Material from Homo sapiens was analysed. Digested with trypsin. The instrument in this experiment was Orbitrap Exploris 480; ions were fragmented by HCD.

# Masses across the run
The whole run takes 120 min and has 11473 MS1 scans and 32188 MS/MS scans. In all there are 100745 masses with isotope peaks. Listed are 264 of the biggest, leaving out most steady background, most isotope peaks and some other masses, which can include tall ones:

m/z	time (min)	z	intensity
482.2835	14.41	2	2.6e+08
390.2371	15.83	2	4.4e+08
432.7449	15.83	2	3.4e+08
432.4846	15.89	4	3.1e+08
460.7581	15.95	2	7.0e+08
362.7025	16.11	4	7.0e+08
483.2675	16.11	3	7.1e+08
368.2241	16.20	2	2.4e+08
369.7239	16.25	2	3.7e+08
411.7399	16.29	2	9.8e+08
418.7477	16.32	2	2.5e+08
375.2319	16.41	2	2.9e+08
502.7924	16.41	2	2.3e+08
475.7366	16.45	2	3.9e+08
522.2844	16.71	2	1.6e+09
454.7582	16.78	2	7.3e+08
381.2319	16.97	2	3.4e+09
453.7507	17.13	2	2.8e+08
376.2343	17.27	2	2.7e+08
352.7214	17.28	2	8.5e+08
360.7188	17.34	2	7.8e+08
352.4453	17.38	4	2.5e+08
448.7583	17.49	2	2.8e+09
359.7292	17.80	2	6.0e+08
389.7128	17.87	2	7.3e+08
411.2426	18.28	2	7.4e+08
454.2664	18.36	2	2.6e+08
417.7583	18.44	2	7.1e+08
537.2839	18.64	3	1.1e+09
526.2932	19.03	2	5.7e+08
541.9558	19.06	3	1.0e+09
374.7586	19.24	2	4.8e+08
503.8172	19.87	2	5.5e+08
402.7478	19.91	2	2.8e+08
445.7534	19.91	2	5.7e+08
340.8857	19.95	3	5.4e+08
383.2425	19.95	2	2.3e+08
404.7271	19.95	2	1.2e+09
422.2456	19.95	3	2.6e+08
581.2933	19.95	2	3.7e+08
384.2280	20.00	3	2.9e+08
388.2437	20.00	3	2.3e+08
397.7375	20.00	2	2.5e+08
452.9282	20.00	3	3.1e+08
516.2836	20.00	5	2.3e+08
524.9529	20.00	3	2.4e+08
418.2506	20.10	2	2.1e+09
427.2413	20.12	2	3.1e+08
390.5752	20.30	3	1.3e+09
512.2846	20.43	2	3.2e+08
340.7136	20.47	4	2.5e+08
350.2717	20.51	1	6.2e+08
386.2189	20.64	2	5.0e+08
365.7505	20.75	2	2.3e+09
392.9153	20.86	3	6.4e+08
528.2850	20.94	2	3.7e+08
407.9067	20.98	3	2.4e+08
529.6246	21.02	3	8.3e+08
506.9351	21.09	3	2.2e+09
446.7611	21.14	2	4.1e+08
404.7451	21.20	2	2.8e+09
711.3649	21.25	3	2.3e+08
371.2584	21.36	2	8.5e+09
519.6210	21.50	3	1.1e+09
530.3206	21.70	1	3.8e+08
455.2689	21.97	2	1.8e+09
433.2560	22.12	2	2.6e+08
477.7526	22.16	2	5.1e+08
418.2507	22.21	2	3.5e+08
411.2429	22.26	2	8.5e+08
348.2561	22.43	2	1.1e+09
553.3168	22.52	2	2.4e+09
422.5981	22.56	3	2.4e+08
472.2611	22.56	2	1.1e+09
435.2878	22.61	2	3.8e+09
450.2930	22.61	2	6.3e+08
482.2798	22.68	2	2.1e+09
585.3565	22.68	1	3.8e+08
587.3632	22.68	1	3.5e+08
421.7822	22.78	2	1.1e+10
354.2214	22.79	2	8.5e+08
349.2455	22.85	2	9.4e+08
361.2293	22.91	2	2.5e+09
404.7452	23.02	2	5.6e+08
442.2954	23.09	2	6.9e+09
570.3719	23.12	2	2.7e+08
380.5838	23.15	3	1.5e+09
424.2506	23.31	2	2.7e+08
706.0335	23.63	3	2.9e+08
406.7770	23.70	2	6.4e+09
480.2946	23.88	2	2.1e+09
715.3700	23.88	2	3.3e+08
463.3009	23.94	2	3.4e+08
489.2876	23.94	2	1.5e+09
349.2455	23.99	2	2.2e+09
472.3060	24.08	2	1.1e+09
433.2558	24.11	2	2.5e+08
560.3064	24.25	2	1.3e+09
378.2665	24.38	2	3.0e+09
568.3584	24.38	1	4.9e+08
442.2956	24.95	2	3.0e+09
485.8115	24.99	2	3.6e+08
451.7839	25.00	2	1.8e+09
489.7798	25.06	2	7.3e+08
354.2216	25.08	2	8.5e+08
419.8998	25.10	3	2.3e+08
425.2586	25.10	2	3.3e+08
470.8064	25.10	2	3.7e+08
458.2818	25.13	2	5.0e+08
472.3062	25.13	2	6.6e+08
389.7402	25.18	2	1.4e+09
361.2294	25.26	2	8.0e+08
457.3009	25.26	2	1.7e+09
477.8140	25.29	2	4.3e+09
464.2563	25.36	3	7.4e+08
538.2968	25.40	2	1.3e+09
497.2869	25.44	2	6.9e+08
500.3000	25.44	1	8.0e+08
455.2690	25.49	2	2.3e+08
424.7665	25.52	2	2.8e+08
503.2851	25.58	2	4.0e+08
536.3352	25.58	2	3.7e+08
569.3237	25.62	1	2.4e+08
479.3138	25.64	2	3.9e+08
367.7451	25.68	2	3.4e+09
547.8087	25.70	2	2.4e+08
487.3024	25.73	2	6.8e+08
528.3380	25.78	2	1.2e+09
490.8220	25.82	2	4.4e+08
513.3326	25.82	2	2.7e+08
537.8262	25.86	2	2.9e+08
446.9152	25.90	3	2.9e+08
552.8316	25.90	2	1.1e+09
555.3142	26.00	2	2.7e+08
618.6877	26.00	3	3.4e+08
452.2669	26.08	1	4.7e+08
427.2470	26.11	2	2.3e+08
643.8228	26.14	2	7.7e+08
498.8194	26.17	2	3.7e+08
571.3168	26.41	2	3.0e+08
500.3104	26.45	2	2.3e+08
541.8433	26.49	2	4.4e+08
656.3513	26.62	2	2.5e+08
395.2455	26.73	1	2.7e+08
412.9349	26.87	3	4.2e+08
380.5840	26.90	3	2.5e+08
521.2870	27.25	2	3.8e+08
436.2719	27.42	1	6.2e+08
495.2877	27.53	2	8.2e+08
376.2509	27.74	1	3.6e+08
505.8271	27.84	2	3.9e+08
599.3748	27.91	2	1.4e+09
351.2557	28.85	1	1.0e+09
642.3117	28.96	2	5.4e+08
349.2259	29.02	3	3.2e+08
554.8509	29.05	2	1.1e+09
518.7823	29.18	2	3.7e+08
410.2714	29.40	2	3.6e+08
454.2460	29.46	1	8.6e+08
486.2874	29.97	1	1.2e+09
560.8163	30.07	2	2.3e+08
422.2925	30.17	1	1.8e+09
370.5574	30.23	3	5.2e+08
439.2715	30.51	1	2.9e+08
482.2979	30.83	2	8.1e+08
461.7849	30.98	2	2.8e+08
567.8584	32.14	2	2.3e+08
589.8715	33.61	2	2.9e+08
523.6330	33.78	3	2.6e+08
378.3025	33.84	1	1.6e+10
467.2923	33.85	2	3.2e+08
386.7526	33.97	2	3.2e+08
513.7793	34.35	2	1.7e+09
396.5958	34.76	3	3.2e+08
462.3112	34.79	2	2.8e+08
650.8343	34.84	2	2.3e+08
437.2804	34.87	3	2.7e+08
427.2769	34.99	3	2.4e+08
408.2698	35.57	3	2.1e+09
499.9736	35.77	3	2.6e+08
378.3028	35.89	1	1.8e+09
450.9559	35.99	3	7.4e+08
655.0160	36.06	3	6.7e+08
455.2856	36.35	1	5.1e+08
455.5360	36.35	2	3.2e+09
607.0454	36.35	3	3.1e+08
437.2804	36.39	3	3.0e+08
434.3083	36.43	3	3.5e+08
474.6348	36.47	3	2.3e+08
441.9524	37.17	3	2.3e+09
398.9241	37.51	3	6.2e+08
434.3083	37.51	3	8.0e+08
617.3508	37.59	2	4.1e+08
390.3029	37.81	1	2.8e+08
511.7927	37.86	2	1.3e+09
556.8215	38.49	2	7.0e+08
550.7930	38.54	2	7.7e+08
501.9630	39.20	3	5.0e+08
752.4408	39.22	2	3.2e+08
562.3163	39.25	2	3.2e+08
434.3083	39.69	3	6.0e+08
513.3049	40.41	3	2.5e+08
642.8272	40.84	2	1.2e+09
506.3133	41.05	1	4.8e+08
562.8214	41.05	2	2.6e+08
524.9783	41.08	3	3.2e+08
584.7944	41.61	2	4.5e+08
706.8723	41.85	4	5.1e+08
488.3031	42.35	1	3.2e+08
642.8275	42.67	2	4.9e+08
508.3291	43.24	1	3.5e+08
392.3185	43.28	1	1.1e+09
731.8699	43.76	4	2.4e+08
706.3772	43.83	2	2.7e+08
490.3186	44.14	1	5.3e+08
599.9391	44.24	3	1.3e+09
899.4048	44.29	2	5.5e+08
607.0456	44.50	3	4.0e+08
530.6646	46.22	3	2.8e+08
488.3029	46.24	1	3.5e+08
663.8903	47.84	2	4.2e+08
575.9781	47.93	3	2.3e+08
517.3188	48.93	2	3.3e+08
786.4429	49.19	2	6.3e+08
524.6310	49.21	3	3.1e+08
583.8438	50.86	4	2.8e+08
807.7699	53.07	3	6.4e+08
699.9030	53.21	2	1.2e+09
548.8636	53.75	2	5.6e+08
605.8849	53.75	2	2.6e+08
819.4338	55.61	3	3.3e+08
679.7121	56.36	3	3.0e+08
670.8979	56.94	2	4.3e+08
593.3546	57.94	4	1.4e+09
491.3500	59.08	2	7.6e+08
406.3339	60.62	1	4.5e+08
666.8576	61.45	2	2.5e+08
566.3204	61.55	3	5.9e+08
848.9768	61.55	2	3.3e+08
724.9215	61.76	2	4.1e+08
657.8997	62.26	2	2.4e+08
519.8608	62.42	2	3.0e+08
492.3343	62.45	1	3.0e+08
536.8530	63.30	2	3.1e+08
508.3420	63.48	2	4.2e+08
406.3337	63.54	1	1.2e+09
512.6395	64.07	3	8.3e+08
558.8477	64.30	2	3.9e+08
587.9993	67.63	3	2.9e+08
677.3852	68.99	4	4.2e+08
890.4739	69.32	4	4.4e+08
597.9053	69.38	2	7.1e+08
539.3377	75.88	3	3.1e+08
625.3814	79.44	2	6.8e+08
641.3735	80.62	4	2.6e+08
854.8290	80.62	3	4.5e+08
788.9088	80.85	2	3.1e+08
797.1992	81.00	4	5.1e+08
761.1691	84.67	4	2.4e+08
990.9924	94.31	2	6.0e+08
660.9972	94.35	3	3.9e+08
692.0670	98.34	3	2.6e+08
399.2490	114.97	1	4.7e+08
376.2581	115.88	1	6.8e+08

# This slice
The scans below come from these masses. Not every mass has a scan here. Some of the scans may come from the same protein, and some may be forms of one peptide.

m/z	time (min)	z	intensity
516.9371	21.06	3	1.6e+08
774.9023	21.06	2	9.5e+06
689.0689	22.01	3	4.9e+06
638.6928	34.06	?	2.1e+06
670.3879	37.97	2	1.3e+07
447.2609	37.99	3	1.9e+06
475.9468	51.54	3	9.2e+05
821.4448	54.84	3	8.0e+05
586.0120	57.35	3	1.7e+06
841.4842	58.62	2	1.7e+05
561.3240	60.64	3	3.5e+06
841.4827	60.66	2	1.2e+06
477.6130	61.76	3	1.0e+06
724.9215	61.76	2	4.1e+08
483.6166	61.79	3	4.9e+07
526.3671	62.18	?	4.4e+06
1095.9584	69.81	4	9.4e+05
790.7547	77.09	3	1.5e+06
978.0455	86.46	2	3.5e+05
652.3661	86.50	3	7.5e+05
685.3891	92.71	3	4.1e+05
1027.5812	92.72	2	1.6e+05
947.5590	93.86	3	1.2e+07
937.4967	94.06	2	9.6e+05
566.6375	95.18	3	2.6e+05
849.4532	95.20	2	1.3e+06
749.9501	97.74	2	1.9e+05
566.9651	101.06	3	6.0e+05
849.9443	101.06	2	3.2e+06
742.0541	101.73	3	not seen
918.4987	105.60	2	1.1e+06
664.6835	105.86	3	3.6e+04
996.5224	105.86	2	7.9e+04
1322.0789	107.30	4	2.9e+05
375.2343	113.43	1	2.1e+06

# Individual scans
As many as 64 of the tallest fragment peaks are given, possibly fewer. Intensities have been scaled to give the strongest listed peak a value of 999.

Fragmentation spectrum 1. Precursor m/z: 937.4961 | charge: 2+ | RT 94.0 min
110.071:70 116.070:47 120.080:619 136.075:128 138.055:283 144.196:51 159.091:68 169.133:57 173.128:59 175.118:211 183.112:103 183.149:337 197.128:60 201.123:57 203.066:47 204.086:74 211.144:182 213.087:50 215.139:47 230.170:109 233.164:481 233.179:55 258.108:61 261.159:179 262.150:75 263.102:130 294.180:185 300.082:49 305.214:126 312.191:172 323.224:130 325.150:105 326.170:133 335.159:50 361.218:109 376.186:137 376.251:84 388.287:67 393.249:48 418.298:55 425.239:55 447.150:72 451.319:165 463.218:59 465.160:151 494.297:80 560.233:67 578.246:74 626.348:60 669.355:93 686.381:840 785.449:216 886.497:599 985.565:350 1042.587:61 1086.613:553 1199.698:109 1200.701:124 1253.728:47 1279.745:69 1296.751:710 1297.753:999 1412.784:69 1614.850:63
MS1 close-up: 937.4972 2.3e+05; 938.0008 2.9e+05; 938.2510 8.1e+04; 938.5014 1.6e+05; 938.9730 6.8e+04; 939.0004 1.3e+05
Peaks accounted for: 175.118 y1 +R | 262.150 y2 +S | 361.218 y3 +V | 686.381 y6 +PVE | 785.449 y7 +V | 886.497 y8 +T | 985.565 y9 +V | 1086.613 y10 +T | 1199.698 y11 +I | 1296.751 y12 +P | 261.159 b2 +LF | 376.186 b3 +D | 463.218 b4 +S | 578.246 b5 +D | 669.355 y6-NH3 | 560.233 b5-H2O | 233.164 a2 | 169.133 internal VP-CO | 173.128 internal TV-CO | 183.112 internal TV-H2O | 183.149 internal PI-CO | 197.128 internal VP | 201.123 internal TV | 203.066 internal DS | 211.144 internal PI | 213.087 internal DP | 215.139 internal IT | 263.102 internal FD | 294.180 internal PIT-H2O | 312.191 internal PIT | 326.170 internal DPI | 425.239 internal VPVE | 465.160 internal FDSD | 120.080 Imm-F | 1200.701 y11 13C | 1297.753 y12 13C
Call: LFDSDPITVTVPVEVSR (0.99)
From: Clusterin (CLU, P10909)

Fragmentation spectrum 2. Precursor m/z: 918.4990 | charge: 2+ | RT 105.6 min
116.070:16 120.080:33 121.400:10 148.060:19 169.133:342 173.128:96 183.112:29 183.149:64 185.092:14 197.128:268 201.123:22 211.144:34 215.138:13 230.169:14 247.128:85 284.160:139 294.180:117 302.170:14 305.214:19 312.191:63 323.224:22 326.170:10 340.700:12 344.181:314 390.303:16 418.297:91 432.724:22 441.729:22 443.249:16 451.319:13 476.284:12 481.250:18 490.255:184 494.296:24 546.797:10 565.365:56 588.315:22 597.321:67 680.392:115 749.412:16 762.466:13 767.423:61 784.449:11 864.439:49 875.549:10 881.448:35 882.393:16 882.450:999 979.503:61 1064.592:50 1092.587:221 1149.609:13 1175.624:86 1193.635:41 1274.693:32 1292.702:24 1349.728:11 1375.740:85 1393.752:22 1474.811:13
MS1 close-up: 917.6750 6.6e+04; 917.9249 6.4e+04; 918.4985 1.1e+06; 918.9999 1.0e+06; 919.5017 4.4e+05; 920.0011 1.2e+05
Peaks accounted for: 148.060 y1 +E | 247.128 y2 +V | 344.181 y3 +P | 443.249 y4 +V | 418.297 b1 +[TMTpro]-L | 565.365 b2 +F | 680.392 b3 +D | 767.423 b4 +S | 882.450 b5 +D | 979.503 b6 +P | 1092.587 b7 +I | 1193.635 b8 +T | 1292.702 b9 +V | 1393.752 b10 +T | 326.170 y3-H2O | 749.412 b4-H2O | 864.439 b5-H2O | 1175.624 b8-H2O | 1274.693 b9-H2O | 1375.740 b10-H2O | 1474.811 b11-H2O | 390.303 a1 | 1064.592 a7 | 169.133 internal VP-CO | 173.128 internal TV-CO | 183.112 internal TV-H2O | 183.149 internal PI-CO | 197.128 internal VP | 201.123 internal TV | 211.144 internal PI | 215.138 internal IT | 284.160 internal TVT-H2O | 294.180 internal PIT-H2O | 302.170 internal TVT | 312.191 internal PIT | 120.080 Imm-F | 305.214 intact tag
Call: [TMTpro]-LFDSDPITVTVPVE (0.99)
From: Clusterin (CLU, P10909)

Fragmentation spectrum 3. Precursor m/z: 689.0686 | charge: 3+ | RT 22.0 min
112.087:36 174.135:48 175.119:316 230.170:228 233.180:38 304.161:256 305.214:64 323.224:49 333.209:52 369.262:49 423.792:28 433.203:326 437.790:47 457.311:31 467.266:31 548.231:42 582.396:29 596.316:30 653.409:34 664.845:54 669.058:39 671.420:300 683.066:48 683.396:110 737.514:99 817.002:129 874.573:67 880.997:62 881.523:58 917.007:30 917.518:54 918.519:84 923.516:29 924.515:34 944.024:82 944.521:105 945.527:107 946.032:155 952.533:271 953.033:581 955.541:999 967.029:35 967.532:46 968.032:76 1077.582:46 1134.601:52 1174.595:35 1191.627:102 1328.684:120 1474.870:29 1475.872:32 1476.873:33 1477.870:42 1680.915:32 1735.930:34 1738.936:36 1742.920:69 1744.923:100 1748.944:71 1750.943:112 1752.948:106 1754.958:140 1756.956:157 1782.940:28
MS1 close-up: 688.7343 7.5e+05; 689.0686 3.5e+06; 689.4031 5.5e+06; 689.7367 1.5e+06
Peaks accounted for: 175.119 y1 +R | 304.161 y2 +E | 433.203 y3 +E | 548.231 y4 +D | 1077.582 y6 +PK[TMTpro] | 1134.601 y7 +G | 1191.627 y8 +G | 596.316 y8²⁺ | 1328.684 y9 +H | 664.845 y9²⁺ | 737.514 b1 +[TMTpro]-K[TMTpro] | 369.262 b1²⁺ | 874.573 b2 +H | 437.790 b2²⁺ | 817.002 b7²⁺ | 881.523 b8²⁺ +E | 1174.595 y8-NH3 | 683.066 precursor-H2O³⁺ | 683.396 precursor-NH3³⁺ | 112.087 Imm-R-NH3 | 305.214 intact tag
Call: [TMTpro]-K[TMTpro]HGGPK[TMTpro]DEER (0.99)
From: Superoxide dismutase [Cu-Zn] (SOD1, P00441)

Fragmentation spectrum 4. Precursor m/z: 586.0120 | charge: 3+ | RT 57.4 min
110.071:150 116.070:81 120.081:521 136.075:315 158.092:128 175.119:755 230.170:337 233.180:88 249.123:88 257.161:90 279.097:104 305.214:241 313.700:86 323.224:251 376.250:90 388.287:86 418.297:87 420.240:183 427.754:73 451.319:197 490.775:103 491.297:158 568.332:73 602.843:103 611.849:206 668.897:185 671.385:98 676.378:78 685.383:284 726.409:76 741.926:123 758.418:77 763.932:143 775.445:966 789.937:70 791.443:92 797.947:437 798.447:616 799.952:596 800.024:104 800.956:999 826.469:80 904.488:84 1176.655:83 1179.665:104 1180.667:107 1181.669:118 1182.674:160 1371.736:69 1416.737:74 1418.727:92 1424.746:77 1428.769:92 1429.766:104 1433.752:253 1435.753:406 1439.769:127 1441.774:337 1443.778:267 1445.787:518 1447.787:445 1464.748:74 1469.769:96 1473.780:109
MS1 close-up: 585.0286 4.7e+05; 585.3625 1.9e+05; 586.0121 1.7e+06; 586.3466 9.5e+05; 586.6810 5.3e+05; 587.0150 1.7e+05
Peaks accounted for: 175.119 y1 +R | 775.445 y7 | 904.488 y8 +E | 668.897 y9²⁺ +K[TMTpro] | 420.240 b1 +[TMTpro]-D | 491.297 b3²⁺ +K[TMTpro]E | 568.332 b5²⁺ +PG | 611.849 b6²⁺ +S | 685.383 b7²⁺ +F | 741.926 b8²⁺ +I | 158.092 y1-NH3 | 257.161 y2-NH3 | 758.418 y7-NH3 | 602.843 b6-H2O²⁺ | 676.378 b7-H2O²⁺ | 120.081 Imm-F | 305.214 intact tag
Call: [TMTpro]-DK[TMTpro]EPGSFIVR (0.99)
From: Tensin-3 (TNS3, Q68CZ2)

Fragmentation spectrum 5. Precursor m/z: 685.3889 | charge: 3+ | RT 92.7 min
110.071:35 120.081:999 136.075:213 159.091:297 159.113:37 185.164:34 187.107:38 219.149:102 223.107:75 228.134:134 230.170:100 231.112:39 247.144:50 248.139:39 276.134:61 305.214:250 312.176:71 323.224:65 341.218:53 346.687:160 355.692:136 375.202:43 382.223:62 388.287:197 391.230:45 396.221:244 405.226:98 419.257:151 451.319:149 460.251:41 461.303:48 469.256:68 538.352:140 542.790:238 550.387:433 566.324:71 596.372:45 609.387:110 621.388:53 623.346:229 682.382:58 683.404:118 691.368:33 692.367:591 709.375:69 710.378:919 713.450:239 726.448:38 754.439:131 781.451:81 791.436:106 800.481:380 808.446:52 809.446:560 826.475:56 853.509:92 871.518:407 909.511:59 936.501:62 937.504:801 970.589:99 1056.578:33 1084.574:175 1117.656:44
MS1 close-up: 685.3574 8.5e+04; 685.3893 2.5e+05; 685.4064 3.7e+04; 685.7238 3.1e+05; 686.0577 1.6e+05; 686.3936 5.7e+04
Peaks accounted for: 550.387 y2 +K[TMTpro]V | 713.450 y3 +Y | 800.481 y4 +S | 871.518 y5 +A | 970.589 y6 +V | 1117.656 y7 +F | 419.257 b1 +[TMTpro]-N | 566.324 b2 +F | 623.346 b3 +G | 710.378 b4 +S | 809.446 b5 +V | 937.504 b6 +Q | 1084.574 b7 +F | 853.509 y5-H2O | 692.367 b4-H2O | 791.436 b5-H2O | 682.382 a4 | 781.451 a5 | 909.511 a6 | 1056.578 a7 | 159.113 internal SV-CO | 187.107 internal SV | 219.149 internal FV-CO | 228.134 internal VQ | 247.144 internal FV | 248.139 internal QF-CO | 276.134 internal QF | 375.202 internal VQF | 596.372 internal YK[TMTpro] | 683.404 internal SYK[TMTpro] | 754.439 internal ASYK[TMTpro] | 120.081 Imm-F | 136.075 Imm-Y | 305.214 intact tag
Call: [TMTpro]-NFGSVQFVASYK[TMTpro]V (0.99)
From: Lactadherin (MFGE8, Q08431)

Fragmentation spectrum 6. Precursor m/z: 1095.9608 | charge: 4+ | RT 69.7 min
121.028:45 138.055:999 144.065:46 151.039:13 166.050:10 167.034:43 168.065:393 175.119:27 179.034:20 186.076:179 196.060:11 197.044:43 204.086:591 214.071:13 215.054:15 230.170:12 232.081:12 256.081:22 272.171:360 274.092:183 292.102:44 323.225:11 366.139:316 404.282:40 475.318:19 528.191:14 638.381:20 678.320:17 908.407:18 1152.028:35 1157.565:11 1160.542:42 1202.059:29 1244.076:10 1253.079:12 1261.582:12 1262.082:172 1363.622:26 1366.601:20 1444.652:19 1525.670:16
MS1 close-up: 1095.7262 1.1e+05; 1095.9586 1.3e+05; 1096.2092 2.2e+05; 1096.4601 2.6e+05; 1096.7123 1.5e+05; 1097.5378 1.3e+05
Peaks accounted for: 175.119 y1 +R | 272.171 y2 +P | 678.320 y5 +YQD | 908.407 y7 +TE | 1366.601 y11 | 404.282 b1 +[TMTpro]-V | 475.318 b2 +A | 638.381 b3 +Y | 138.055 oxonium HexNAc fragment | 144.065 oxonium HexNAc fragment | 168.065 oxonium HexNAc-2H2O | 186.076 oxonium HexNAc-H2O | 204.086 oxonium HexNAc | 366.139 oxonium HexHexNAc | 528.191 oxonium Hex2HexNAc | 1160.542 Y0²⁺ | 1262.082 Y1²⁺ | 1363.622 Y2²⁺ | 1444.652 Y3²⁺ | 1525.670 Y4²⁺
Call: [TMTpro]-VAYSNDSANWTEYQDPR plus an N-glycan near 2061 Da; its composition is open (0.90)
From: Lactadherin (MFGE8, Q08431)

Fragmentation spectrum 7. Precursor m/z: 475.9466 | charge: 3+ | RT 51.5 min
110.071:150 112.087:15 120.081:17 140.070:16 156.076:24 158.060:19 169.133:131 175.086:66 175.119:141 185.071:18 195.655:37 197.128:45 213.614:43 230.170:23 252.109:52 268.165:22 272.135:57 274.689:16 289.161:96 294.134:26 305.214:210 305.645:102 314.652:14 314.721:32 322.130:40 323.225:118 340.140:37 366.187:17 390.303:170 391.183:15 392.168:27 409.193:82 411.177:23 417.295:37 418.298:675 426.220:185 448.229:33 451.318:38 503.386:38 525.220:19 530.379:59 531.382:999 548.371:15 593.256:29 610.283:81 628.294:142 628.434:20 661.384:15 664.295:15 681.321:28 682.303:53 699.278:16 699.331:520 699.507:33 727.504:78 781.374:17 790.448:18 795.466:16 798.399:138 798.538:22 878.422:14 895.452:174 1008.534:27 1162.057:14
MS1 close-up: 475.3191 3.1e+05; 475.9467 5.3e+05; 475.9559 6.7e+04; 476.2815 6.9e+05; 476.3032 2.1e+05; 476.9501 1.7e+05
Peaks accounted for: 175.119 y1 +R | 289.161 y2 +N | 426.220 y3 +H | 213.614 y3²⁺ | 628.294 y4 +W[Oxidation] | 314.652 y4²⁺ | 699.331 y5 +A | 798.399 y6 +V | 895.452 y7 +P | 448.229 y7²⁺ | 1008.534 y8 +L | 418.298 b1 +[TMTpro]-I | 531.382 b2 +L | 628.434 b3 +P | 727.504 b4 +V | 798.538 b5 +A | 272.135 y2-NH3 | 409.193 y3-NH3 | 610.283 y4-H2O | 682.303 y5-NH3 | 781.374 y6-NH3 | 878.422 y7-NH3 | 390.303 a1 | 503.386 a2 | 699.507 a4 | 169.133 internal PV-CO | 197.128 internal PV | 252.109 internal HN | 268.165 internal PVA | 340.140 internal W[Oxidation]H | 411.177 internal AW[Oxidation]H | 525.220 internal AW[Oxidation]HN | 110.071 Imm-H | 112.087 Imm-R-NH3 | 305.214 intact tag
Call: [TMTpro]-ILPVAW[Oxidation]HNR (0.90)
From: Lactadherin (MFGE8, Q08431)

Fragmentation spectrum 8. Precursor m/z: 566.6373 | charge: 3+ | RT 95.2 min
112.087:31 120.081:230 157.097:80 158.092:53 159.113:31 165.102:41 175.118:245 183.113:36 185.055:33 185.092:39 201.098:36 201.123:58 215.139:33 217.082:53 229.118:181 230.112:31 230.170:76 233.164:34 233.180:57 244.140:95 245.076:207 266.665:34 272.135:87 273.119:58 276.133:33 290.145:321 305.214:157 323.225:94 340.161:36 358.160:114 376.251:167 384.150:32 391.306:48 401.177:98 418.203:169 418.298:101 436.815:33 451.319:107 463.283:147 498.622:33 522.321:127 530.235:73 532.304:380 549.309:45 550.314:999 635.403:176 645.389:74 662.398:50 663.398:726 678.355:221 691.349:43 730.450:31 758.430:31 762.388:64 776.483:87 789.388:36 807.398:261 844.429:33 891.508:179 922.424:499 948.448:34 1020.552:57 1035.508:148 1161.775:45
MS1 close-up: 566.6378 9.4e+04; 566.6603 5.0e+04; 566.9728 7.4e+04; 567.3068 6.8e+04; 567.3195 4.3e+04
Peaks accounted for: 175.118 y1 +R | 290.145 y2 +D | 418.203 y3 +Q | 678.355 y5 +LF | 807.398 y6 +E | 922.424 y7 +D | 1035.508 y8 +I | 376.251 b1 +[TMTpro]-A | 463.283 b2 +S | 550.314 b3 +S | 663.398 b4 +I | 776.483 b5 +I | 891.508 b6 +D | 1020.552 b7 +E | 158.092 y1-NH3 | 272.135 y2-H2O | 273.119 y2-NH3 | 401.177 y3-NH3 | 789.388 y6-H2O | 532.304 b3-H2O | 645.389 b4-H2O | 522.321 a3 | 635.403 a4 | 183.113 internal SI-H2O | 201.123 internal SI | 217.082 internal DE-CO | 229.118 internal ID | 245.076 internal DE | 276.133 internal FQ | 358.160 internal IDE | 112.087 Imm-R-NH3 | 120.081 Imm-F | 305.214 intact tag
Call: [TMTpro]-ASSIIDELFQDR (0.99)
From: Clusterin (CLU, P10909)

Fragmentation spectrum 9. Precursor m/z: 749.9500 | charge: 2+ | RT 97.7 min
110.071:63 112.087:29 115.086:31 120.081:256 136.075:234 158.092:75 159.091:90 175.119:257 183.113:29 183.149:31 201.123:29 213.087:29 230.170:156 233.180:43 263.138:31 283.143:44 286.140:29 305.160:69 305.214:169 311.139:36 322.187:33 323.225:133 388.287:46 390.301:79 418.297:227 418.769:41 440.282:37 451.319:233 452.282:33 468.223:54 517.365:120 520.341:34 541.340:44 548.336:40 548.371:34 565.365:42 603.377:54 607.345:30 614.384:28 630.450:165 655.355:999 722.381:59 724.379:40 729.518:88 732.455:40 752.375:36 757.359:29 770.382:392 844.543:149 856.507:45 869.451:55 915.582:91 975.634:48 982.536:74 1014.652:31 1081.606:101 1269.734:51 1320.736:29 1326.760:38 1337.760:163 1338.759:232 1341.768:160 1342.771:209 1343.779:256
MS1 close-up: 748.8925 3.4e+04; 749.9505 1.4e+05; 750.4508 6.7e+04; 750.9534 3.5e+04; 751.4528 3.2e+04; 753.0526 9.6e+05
Peaks accounted for: 175.119 y1 +R | 322.187 y2 +F | 655.355 y5 +AVY | 770.382 y6 +N[Deamidated] | 869.451 y7 +V | 982.536 y8 +L | 1081.606 y9 +V | 418.297 b1 +[TMTpro]-L | 517.365 b2 +V | 630.450 b3 +L | 729.518 b4 +V | 844.543 b5 +N[Deamidated] | 915.582 b6 +A | 1014.652 b7 +V | 158.092 y1-NH3 | 305.160 y2-NH3 | 468.223 y3-NH3 | 390.301 a1 | 263.138 internal VY | 283.143 internal YF-CO | 286.140 internal VN[Deamidated]A | 311.139 internal YF | 112.087 Imm-R-NH3 | 120.081 Imm-F | 136.075 Imm-Y | 305.214 intact tag
Call: [TMTpro]-LVLVN[Deamidated]AVYFR (0.99)
From: Serpin B6 (SERPINB6, P35237)

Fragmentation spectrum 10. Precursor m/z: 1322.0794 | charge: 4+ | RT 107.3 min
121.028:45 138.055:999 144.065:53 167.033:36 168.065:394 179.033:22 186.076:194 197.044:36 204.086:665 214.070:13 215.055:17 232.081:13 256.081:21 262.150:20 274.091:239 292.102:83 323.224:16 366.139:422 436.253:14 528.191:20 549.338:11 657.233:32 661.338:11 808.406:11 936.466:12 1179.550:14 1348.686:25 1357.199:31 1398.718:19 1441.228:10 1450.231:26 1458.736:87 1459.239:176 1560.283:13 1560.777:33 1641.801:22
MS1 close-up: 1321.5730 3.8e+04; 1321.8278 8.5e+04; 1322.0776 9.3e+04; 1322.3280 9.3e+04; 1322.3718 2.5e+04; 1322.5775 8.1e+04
Peaks accounted for: 262.150 y2 +SR | 661.338 y5 +NWV | 808.406 y6 +F | 936.466 y7 +Q | 1179.550 y9 +NE | 436.253 b1 +[TMTpro]-M | 549.338 b2 +L | 138.055 oxonium HexNAc fragment | 144.065 oxonium HexNAc fragment | 168.065 oxonium HexNAc-2H2O | 186.076 oxonium HexNAc-H2O | 204.086 oxonium HexNAc | 274.091 oxonium NeuAc-H2O | 292.102 oxonium NeuAc | 366.139 oxonium HexHexNAc | 528.191 oxonium Hex2HexNAc | 657.233 oxonium HexHexNAcNeuAc | 1357.199 Y0²⁺ | 1458.736 Y1²⁺ | 1560.283 Y2²⁺ | 1459.239 Y1²⁺ 13C | 1560.777 Y2²⁺ 13C
Call: [TMTpro]-MLN[Glycan:HexNAc5Hex6NeuAc2]TSSLLEQLNEQFNWVSR picked at isotope +2 (0.90)
From: Clusterin (CLU, P10909)

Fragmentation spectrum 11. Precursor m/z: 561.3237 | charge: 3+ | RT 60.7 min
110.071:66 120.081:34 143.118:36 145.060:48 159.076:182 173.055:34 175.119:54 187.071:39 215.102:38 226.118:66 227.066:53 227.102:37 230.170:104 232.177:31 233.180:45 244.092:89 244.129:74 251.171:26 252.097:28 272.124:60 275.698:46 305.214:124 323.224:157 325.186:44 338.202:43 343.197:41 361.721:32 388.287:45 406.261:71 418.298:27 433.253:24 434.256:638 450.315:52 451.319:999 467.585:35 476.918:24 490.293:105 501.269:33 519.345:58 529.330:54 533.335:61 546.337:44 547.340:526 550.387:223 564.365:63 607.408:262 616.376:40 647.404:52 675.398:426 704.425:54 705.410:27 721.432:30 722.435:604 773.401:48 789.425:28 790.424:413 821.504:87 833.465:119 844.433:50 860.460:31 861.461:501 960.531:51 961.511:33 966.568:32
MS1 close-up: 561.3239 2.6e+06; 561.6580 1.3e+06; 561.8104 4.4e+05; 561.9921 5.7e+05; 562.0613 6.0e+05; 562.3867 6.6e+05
Peaks accounted for: 451.319 y1 +K[TMTpro] | 550.387 y2 +V | 275.698 y2²⁺ | 607.408 y3 +G | 722.435 y4 +N[Deamidated] | 361.721 y4²⁺ | 821.504 y5 +V | 434.256 b1 +[TMTpro]-E | 547.340 b2 +I | 675.398 b3 +Q | 790.424 b4 +N[Deamidated] | 861.461 b5 +A | 960.531 b6 +V | 704.425 y4-H2O | 705.410 y4-NH3 | 529.330 b2-H2O | 773.401 b4-NH3 | 844.433 b5-NH3 | 406.261 a1 | 519.345 a2 | 647.404 a3 | 833.465 a5 | 145.060 internal N[Deamidated]G-CO | 159.076 internal N[Deamidated]A-CO | 173.055 internal N[Deamidated]G | 187.071 internal N[Deamidated]A | 215.102 internal VN[Deamidated] | 244.092 internal QN[Deamidated] | 272.124 internal VN[Deamidated]G | 305.214 intact tag
Call: [TMTpro]-EIQN[Deamidated]AVN[Deamidated]GVK[TMTpro] (0.99)
From: Clusterin (CLU, P10909)

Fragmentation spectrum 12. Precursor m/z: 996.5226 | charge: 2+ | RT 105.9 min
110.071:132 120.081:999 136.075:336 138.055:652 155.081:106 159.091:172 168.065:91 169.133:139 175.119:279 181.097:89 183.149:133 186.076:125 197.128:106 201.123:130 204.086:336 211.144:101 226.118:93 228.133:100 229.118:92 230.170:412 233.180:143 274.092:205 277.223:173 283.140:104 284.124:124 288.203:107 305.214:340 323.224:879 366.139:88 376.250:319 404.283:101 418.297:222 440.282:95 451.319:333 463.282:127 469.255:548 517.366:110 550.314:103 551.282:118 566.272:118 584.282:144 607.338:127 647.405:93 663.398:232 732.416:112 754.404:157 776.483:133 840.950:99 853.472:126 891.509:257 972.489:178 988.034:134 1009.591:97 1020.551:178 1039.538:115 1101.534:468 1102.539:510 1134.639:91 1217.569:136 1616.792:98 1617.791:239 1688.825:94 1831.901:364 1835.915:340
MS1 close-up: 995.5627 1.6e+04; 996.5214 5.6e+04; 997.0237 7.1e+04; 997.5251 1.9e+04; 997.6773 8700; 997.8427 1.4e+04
Compared with scan 8, this peptide measures about 294.14 Da heavier. Recurring here: that scan's b1, b2, b3, b4, b5, b6 and b7. Shifted by that mass: that scan's y1 to 469.255 (y3 here), y2 to 584.282 (y4 here), y5 to 972.489 (y7 here), y6 to 1101.534 (y8 here).
Peaks accounted for: 469.255 y3 +RFF | 584.282 y4 +D | 972.489 y7 +LFQ | 1101.534 y8 +E | 1616.792 y13 | 376.250 b1 +[TMTpro]-A | 463.282 b2 +S | 550.314 b3 +S | 663.398 b4 +I | 776.483 b5 +I | 891.509 b6 +D | 1020.551 b7 +E | 566.272 y4-H2O | 120.081 Imm-F | 305.214 intact tag | 1102.539 y8 13C
Call: [TMTpro]-ASSIIDELFQDRFF (0.99)
From: Clusterin (CLU, P10909)

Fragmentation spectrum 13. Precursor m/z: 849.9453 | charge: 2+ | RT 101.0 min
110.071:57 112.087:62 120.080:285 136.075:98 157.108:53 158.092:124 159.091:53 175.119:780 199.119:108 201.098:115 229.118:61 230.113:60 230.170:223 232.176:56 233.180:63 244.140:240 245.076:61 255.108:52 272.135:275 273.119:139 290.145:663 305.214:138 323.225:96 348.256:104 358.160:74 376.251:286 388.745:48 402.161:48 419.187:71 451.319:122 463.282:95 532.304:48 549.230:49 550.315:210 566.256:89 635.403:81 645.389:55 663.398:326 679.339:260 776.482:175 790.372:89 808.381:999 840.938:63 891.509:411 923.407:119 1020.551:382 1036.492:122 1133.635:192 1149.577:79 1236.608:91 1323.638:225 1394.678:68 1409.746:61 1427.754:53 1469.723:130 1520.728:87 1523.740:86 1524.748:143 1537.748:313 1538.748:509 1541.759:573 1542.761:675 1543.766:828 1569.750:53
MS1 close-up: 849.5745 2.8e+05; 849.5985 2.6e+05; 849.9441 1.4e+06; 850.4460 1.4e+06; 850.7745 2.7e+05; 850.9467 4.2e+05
Relative to scan 8, this peptide measures about 0.99 Da heavier. The peaks in common include scan 8's b2, b3, b4, b5, b6, b7, y1 and y2. Shifted by that mass: that scan's y3 to 419.187, y5 to 679.339, y6 to 808.381, y7 to 923.407, y8 to 1036.492.
Peaks accounted for: 175.119 y1 +R | 290.145 y2 +D | 419.187 y3 +Q[Deamidated] | 566.256 y4 +F | 679.339 y5 +L | 808.381 y6 +E | 923.407 y7 +D | 1036.492 y8 +I | 1149.577 y9 +I | 1236.608 y10 +S | 1323.638 y11 +S | 376.251 b1 +[TMTpro]-A | 463.282 b2 +S | 550.315 b3 +S | 663.398 b4 +I | 776.482 b5 +I | 891.509 b6 +D | 1020.551 b7 +E | 1133.635 b8 +L | 1409.746 b10 +FQ[Deamidated] | 157.108 y1-H2O | 158.092 y1-NH3 | 272.135 y2-H2O | 273.119 y2-NH3 | 402.161 y3-NH3 | 549.230 y4-NH3 | 790.372 y6-H2O | 532.304 b3-H2O | 645.389 b4-H2O | 348.256 a1 | 635.403 a4 | 840.938 precursor-H2O²⁺ | 229.118 internal ID | 245.076 internal DE | 358.160 internal IDE | 112.087 Imm-R-NH3 | 120.080 Imm-F | 305.214 intact tag
Call: [TMTpro]-ASSIIDELFQ[Deamidated]DR (0.99)
From: Clusterin (CLU, P10909)

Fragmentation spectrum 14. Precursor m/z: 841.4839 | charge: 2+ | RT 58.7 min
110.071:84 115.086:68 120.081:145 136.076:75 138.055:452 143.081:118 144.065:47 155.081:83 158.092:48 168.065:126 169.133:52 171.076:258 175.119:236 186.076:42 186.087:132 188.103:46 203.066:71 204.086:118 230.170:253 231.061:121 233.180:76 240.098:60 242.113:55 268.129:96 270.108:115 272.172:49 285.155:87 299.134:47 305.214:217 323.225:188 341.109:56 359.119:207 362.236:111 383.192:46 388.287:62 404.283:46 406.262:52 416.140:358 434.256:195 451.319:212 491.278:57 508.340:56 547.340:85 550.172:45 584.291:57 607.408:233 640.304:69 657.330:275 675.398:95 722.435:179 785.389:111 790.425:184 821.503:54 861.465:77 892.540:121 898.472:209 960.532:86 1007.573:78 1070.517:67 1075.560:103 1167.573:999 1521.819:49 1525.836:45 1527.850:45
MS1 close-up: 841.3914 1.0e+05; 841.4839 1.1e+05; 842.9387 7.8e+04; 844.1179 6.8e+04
The same neutral mass as scan 11, in a different charge state, but 2 min earlier. The peaks in common include scan 11's b3, b4, b5, b6, y1, y3, y4 and y5.
Peaks accounted for: 451.319 y1 +K[TMTpro] | 607.408 y3 +GV | 722.435 y4 +N[Deamidated] | 821.503 y5 +V | 892.540 y6 +A | 1007.573 y7 +N[Deamidated] | 434.256 b1 +[TMTpro]-E | 547.340 b2 +I | 675.398 b3 +Q | 790.425 b4 +N[Deamidated] | 861.465 b5 +A | 960.532 b6 +V | 1075.560 b7 +N[Deamidated] | 406.262 a1 | 305.214 intact tag
Call: [TMTpro]-EIQN[Deamidated]AVN[Deamidated]GVK[TMTpro] (0.99)
From: Clusterin (CLU, P10909)

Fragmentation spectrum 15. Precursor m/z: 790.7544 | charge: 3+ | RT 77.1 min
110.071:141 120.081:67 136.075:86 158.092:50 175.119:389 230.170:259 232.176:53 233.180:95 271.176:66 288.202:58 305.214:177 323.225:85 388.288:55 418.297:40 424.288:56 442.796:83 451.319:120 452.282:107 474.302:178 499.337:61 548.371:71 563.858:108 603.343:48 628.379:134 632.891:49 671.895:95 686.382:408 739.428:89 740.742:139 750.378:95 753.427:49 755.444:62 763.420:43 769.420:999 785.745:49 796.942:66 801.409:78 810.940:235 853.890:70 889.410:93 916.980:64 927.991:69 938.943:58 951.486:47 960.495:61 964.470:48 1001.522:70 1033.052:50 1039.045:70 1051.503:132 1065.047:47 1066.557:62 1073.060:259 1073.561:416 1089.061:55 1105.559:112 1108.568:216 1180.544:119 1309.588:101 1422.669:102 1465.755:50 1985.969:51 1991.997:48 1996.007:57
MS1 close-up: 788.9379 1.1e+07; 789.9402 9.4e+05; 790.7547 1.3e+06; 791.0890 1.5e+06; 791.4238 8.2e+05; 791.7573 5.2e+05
Peaks accounted for: 175.119 y1 +R | 288.202 y2 +L | 474.302 y4 +SV | 603.343 y5 +E | 750.378 y6 +M[Oxidation] | 452.282 b1 +[TMTpro]-F | 442.796 b2²⁺ +K[TMTpro] | 499.337 b3²⁺ +L | 563.858 b4²⁺ +E | 628.379 b5²⁺ +E | 671.895 b6²⁺ +S | 753.427 b7²⁺ +Y | 810.940 b8²⁺ +D | 158.092 y1-NH3 | 271.176 y2-NH3 | 686.382 y6-CH4SO | 801.409 y7-CH4SO | 964.470 y8-CH4SO | 1051.503 y9-CH4SO | 1180.544 y10-CH4SO | 1309.588 y11-CH4SO | 1422.669 y12-CH4SO | 424.288 a1 | 769.420 precursor-CH4SO³⁺ | 120.081 Imm-F | 136.075 Imm-Y | 305.214 intact tag
Call: [TMTpro]-FK[TMTpro]LEESYDM[Oxidation]ESVLR (0.99)
From: Serpin B6 (SERPINB6, P35237)

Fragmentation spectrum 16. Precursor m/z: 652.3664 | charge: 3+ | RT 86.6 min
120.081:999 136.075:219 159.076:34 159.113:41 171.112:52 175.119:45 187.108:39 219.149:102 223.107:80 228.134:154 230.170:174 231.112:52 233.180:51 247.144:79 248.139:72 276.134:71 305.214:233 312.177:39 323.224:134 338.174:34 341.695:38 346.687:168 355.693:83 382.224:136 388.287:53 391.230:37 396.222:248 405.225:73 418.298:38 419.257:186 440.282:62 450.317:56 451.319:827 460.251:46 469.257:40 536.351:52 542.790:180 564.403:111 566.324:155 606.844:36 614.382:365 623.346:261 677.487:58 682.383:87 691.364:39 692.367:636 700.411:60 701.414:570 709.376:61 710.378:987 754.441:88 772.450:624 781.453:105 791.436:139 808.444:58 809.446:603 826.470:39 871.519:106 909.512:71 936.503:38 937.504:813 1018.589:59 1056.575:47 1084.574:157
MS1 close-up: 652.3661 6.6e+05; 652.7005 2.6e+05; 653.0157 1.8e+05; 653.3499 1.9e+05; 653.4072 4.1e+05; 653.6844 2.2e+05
Against scan 5, the neutral mass is about 99.07 Da lighter. Recurring here: scan 5's b1, b2, b3, b4, b5, b6 and b7. Shifted by that mass: that scan's y2 to 451.319 (y1 here), y3 to 614.382 (y2 here), y4 to 701.414 (y3 here), y5 to 772.450 (y4 here), y6 to 871.519 (y5 here).
Peaks accounted for: 451.319 y1 +K[TMTpro] | 614.382 y2 +Y | 701.414 y3 +S | 772.450 y4 +A | 871.519 y5 +V | 1018.589 y6 +F | 419.257 b1 +[TMTpro]-N | 566.324 b2 +F | 623.346 b3 +G | 710.378 b4 +S | 809.446 b5 +V | 937.504 b6 +Q | 1084.574 b7 +F | 754.441 y4-H2O | 692.367 b4-H2O | 791.436 b5-H2O | 682.383 a4 | 781.453 a5 | 909.512 a6 | 1056.575 a7 | 159.076 internal AS | 159.113 internal SV-CO | 171.112 internal VA | 187.108 internal SV | 219.149 internal FV-CO | 228.134 internal VQ | 247.144 internal FV | 248.139 internal QF-CO | 276.134 internal QF | 120.081 Imm-F | 136.075 Imm-Y | 305.214 intact tag
Call: [TMTpro]-NFGSVQFVASYK[TMTpro] (0.99)
From: Lactadherin (MFGE8, Q08431)

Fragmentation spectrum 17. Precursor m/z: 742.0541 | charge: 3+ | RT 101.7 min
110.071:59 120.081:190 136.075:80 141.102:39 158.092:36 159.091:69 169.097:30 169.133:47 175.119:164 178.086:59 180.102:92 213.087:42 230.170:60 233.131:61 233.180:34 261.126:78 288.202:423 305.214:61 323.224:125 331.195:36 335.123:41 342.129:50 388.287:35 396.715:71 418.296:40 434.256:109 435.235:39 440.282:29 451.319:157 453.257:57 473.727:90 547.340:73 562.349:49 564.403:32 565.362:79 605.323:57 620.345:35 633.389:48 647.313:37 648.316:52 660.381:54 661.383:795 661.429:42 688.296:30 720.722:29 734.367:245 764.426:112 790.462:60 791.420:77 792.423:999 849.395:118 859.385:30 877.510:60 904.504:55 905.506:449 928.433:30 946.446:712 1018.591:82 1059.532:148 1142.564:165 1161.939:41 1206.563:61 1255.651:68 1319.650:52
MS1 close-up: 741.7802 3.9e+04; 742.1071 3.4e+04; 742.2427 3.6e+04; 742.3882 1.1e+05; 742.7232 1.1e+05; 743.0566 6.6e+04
Peaks accounted for: 175.119 y1 +R | 288.202 y2 +L | 605.323 y5 +TTD | 734.367 y6 +E | 849.395 y7 +D | 946.446 y8 +P | 473.727 y8²⁺ | 1059.532 y9 +L | 1206.563 y10 +M[Oxidation] | 1319.650 y11 +I | 434.256 b1 +[TMTpro]-E | 547.340 b2 +L | 661.383 b3 +N | 792.423 b4 +M | 905.506 b5 +I | 1018.591 b6 +I | 158.092 y1-NH3 | 928.433 y8-H2O | 1142.564 y10-CH4SO | 1255.651 y11-CH4SO | 633.389 a3 | 764.426 a4 | 877.510 a5 | 720.722 precursor-CH4SO³⁺ | 213.087 internal PD | 233.131 internal IM[Oxidation]-CO | 261.126 internal IM[Oxidation] | 342.129 internal PDE | 305.214 intact tag
Call: [TMTpro]-ELNMIIM[Oxidation]LPDETTDLR (0.99)
From: Serpin B6 (SERPINB6, P35237)

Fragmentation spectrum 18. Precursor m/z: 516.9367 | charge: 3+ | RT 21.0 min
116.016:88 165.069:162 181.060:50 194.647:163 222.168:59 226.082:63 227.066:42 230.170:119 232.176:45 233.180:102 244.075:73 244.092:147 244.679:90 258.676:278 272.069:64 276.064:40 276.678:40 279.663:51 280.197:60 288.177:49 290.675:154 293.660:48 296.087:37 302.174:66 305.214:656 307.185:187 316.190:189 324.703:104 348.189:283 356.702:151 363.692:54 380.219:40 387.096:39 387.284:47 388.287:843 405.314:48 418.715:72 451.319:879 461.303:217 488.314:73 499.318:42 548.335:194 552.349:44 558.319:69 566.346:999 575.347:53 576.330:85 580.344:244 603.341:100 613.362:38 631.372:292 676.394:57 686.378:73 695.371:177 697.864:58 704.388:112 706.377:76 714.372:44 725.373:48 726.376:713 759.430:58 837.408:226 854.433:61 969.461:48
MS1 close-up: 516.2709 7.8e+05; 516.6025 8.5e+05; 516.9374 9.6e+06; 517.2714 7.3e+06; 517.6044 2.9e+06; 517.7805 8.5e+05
Peaks accounted for: 451.319 y1 +K[TMTpro] | 566.346 y2 +D | 726.376 y3 +C[Carbamidomethyl] | 363.692 y3²⁺ | 854.433 y4 +Q | 969.461 y5 +D | 580.344 b2 +M[Oxidation]K[TMTpro] | 290.675 b2²⁺ | 695.371 b3 +D | 348.189 b3²⁺ | 548.335 y2-H2O | 837.408 y4-NH3 | 418.715 y4-H2O²⁺ | 631.372 b3-CH4SO | 759.430 b4-CH4SO | 552.349 a2 | 244.092 internal DQ | 276.064 internal C[Carbamidomethyl]D | 676.394 internal K[TMTpro]DQ | 305.214 intact tag
Call: M[Oxidation]K[TMTpro]DQC[Carbamidomethyl]DK[TMTpro] (0.98)
From: Clusterin (CLU, P10909)

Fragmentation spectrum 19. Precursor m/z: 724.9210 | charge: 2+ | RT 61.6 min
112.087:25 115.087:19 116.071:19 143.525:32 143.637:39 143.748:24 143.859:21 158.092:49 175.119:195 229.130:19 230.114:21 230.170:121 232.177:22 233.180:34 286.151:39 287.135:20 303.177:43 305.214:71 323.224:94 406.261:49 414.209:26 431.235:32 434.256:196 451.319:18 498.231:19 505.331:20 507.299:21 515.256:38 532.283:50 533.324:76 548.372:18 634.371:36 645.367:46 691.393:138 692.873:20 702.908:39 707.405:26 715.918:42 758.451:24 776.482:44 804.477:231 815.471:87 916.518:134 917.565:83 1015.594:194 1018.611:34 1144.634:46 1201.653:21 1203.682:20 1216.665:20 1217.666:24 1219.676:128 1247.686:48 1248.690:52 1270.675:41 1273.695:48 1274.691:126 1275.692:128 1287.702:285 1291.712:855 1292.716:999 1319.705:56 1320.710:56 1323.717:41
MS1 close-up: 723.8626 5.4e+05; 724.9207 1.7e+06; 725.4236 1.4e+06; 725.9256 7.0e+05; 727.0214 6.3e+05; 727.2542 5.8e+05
Peaks accounted for: 175.119 y1 +R | 303.177 y3 +GA | 431.235 y4 +Q | 532.283 y5 +T | 645.367 y6 +I | 758.451 y7 +I | 815.471 y8 +G | 916.518 y9 +T | 1015.594 y10 +V | 434.256 b1 +[TMTpro]-E | 533.324 b2 +V | 634.371 b3 +T | 691.393 b4 +G | 804.477 b5 +I | 917.565 b6 +I | 1018.611 b7 +T | 1203.682 b9 +QG | 158.092 y1-NH3 | 229.130 y2-NH3 | 286.151 y3-NH3 | 414.209 y4-NH3 | 515.256 y5-NH3 | 406.261 a1 | 505.331 a2 | 776.482 a5 | 715.918 precursor-H2O²⁺ | 287.135 internal TQG | 112.087 Imm-R-NH3 | 305.214 intact tag
Call: [TMTpro]-EVTGIITQGAR (0.99)
From: Lactadherin (MFGE8, Q08431)

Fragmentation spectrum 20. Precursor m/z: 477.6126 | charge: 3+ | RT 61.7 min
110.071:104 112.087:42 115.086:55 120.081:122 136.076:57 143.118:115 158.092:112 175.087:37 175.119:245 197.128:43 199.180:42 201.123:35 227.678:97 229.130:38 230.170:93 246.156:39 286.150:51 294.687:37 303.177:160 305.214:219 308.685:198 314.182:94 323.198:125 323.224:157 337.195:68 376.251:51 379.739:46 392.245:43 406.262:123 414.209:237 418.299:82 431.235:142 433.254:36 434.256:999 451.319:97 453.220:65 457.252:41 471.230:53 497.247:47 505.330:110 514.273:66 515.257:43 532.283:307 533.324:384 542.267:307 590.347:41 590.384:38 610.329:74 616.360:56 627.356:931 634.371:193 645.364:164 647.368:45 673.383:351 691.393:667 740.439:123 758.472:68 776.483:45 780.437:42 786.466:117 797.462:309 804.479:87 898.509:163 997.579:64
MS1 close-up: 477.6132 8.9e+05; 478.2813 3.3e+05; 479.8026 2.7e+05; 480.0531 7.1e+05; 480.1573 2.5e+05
Compared with scan 19, the neutral mass is about 18.01 Da lighter. The peaks in common include that scan's b1, b2, b3, b4, b5, y1, y3 and y4. Moved by the same mass: scan 19's y5 to 514.273, y6 to 627.356, y7 to 740.439, y8 to 797.462, y9 to 898.509.
Peaks accounted for: 175.119 y1 +R | 246.156 y2 +A | 303.177 y3 +G | 431.235 y4 +Q | 514.273 y5 +T[Dehydrated] | 627.356 y6 +I | 314.182 y6²⁺ | 740.439 y7 +I | 797.462 y8 +G | 898.509 y9 +T | 997.579 y10 +V | 434.256 b1 +[TMTpro]-E | 533.324 b2 +V | 634.371 b3 +T | 691.393 b4 +G | 804.479 b5 +I | 158.092 y1-NH3 | 229.130 y2-NH3 | 286.150 y3-NH3 | 414.209 y4-NH3 | 497.247 y5-NH3 | 610.329 y6-NH3 | 780.437 y8-NH3 | 616.360 b3-H2O | 673.383 b4-H2O | 786.466 b5-H2O | 406.262 a1 | 505.330 a2 | 776.483 a5 | 197.128 internal IT[Dehydrated] | 201.123 internal VT | 112.087 Imm-R-NH3 | 305.214 intact tag
Call: [TMTpro]-EVTGIIT[Dehydrated]QGAR (0.60)
From: Lactadherin (MFGE8, Q08431), if the peptide is right

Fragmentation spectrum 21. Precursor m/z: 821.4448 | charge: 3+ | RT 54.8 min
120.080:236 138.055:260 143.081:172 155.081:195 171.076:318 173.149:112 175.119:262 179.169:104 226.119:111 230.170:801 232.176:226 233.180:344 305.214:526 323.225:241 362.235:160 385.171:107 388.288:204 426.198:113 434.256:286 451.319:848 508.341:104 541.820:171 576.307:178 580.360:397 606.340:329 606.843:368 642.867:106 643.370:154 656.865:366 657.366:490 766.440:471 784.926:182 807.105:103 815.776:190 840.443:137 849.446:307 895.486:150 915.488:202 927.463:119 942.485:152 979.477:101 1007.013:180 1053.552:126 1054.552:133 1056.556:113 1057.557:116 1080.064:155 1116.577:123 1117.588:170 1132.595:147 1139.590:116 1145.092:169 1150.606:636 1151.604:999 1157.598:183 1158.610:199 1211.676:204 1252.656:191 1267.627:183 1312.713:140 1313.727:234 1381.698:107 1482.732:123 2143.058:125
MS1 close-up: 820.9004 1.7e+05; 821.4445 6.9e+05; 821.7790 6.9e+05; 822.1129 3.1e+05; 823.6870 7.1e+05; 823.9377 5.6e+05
Peaks accounted for: 451.319 y1 +K[TMTpro] | 580.360 y2 +E | 766.440 y3 +W | 895.486 y4 +E | 1053.552 y6 +GT | 1150.606 y7 +P | 434.256 b1 +[TMTpro]-E | 541.820 b4²⁺ +SK[TMTpro]E | 1211.676 b5 +E | 606.340 b5²⁺ | 1312.713 b6 +T | 656.865 b6²⁺ | 1132.595 y7-H2O | 815.776 precursor-NH3³⁺ | 385.171 internal ETPG | 305.214 intact tag | 606.843 b5²⁺ 13C | 657.366 b6²⁺ 13C | 1054.552 y6 13C
Call: [TMTpro]-ESK[TMTpro]EETPGTEWEK[TMTpro] (0.99)
From: Clathrin light chain B (CLTB, P09497)

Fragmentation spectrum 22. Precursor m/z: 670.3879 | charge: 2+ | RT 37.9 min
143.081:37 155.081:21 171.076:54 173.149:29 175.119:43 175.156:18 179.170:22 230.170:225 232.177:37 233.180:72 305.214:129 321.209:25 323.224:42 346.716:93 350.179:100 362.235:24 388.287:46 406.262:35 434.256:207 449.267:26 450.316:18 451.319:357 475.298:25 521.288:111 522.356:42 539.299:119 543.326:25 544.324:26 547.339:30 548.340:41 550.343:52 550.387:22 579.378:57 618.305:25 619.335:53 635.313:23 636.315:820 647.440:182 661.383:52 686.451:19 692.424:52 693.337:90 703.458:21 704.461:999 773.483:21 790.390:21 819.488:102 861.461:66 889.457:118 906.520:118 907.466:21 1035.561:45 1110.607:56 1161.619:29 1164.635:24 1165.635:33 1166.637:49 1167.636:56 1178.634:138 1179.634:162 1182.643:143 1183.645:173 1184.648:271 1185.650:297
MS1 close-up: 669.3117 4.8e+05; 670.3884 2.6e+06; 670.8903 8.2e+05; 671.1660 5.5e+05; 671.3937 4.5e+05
Peaks accounted for: 451.319 y1 +K[TMTpro] | 550.387 y2 +V | 647.440 y3 +P | 704.461 y4 +G | 819.488 y5 +N[Deamidated] | 906.520 y6 +S | 434.256 b1 +[TMTpro]-E | 521.288 b2 +S | 636.315 b3 +N[Deamidated] | 693.337 b4 +G | 790.390 b5 +P | 889.457 b6 +V | 686.451 y4-H2O | 618.305 b3-H2O | 406.262 a1 | 861.461 a6 | 661.383 precursor-H2O²⁺ | 155.081 internal GP | 305.214 intact tag
Call: [TMTpro]-ESN[Deamidated]GPVK[TMTpro] (0.99)
From: Superoxide dismutase [Cu-Zn] (SOD1, P00441)

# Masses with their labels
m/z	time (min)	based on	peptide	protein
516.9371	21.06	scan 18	M[Oxidation]K[TMTpro]DQC[Carbamidomethyl]DK[TMTpro]	CLU
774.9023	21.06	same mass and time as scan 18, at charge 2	M[Oxidation]K[TMTpro]DQC[Carbamidomethyl]DK[TMTpro]	CLU
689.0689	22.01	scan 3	[TMTpro]-K[TMTpro]HGGPK[TMTpro]DEER	SOD1
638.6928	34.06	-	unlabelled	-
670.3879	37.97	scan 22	[TMTpro]-ESN[Deamidated]GPVK[TMTpro]	SOD1
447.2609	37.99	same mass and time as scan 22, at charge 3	[TMTpro]-ESN[Deamidated]GPVK[TMTpro]	SOD1
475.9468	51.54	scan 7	[TMTpro]-ILPVAW[Oxidation]HNR	MFGE8
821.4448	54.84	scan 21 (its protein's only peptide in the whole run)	[TMTpro]-ESK[TMTpro]EETPGTEWEK[TMTpro]	CLTB (rests on one peptide)
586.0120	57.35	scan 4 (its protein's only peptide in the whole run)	[TMTpro]-DK[TMTpro]EPGSFIVR	TNS3 (rests on one peptide)
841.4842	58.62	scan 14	[TMTpro]-EIQN[Deamidated]AVN[Deamidated]GVK[TMTpro]	CLU
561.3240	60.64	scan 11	[TMTpro]-EIQN[Deamidated]AVN[Deamidated]GVK[TMTpro]	CLU
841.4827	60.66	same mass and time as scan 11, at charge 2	[TMTpro]-EIQN[Deamidated]AVN[Deamidated]GVK[TMTpro]	CLU
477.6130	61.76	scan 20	[TMTpro]-EVTGIIT[Dehydrated]QGAR (uncertain)	MFGE8, if the peptide is right
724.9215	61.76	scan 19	[TMTpro]-EVTGIITQGAR	MFGE8
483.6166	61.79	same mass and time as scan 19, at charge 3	[TMTpro]-EVTGIITQGAR	MFGE8
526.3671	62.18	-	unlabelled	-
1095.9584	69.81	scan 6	[TMTpro]-VAYSNDSANWTEYQDPR plus an N-glycan near 2061 Da; its composition is open	MFGE8
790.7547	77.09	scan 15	[TMTpro]-FK[TMTpro]LEESYDM[Oxidation]ESVLR	SERPINB6
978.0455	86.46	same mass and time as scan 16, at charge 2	[TMTpro]-NFGSVQFVASYK[TMTpro]	MFGE8
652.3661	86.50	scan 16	[TMTpro]-NFGSVQFVASYK[TMTpro]	MFGE8
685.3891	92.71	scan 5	[TMTpro]-NFGSVQFVASYK[TMTpro]V	MFGE8
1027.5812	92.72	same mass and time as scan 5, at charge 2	[TMTpro]-NFGSVQFVASYK[TMTpro]V	MFGE8
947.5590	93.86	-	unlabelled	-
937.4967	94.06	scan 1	LFDSDPITVTVPVEVSR	CLU
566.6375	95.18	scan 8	[TMTpro]-ASSIIDELFQDR	CLU
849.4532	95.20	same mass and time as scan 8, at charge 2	[TMTpro]-ASSIIDELFQDR	CLU
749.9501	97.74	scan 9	[TMTpro]-LVLVN[Deamidated]AVYFR	SERPINB6
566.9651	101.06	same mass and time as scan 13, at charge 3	[TMTpro]-ASSIIDELFQ[Deamidated]DR	CLU
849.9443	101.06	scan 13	[TMTpro]-ASSIIDELFQ[Deamidated]DR	CLU
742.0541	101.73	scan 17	[TMTpro]-ELNMIIM[Oxidation]LPDETTDLR	SERPINB6
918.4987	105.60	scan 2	[TMTpro]-LFDSDPITVTVPVE	CLU
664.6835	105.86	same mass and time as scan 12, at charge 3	[TMTpro]-ASSIIDELFQDRFF	CLU
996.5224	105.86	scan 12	[TMTpro]-ASSIIDELFQDRFF	CLU
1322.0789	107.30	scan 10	[TMTpro]-MLN[Glycan:HexNAc5Hex6NeuAc2]TSSLLEQLNEQFNWVSR picked at isotope +2	CLU
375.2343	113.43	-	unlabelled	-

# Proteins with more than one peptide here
- Scans 1, 2, 8, 10, 11, 12, 13, 14 and 18: 7 peptides of Clusterin (CLU, P10909). These scans cover residues 45-54, 183-196, 298-304, 352-371 and 409-425 of its 449 residues.
- Scans 3 and 22: 2 peptides of Superoxide dismutase [Cu-Zn] (SOD1, P00441). These scans cover residues 25-31 and 71-80 of its 154 residues.
- Scans 5, 6, 7, 16 and 19: 5 peptides of Lactadherin (MFGE8, Q08431). These scans cover residues 298-337 and 369-377 of its 387 residues. Scan 20 may belong here too.
- Scans 9, 15 and 17: 3 peptides of Serpin B6 (SERPINB6, P35237). These scans cover residues 161-170, 227-242 and 274-287 of its 376 residues.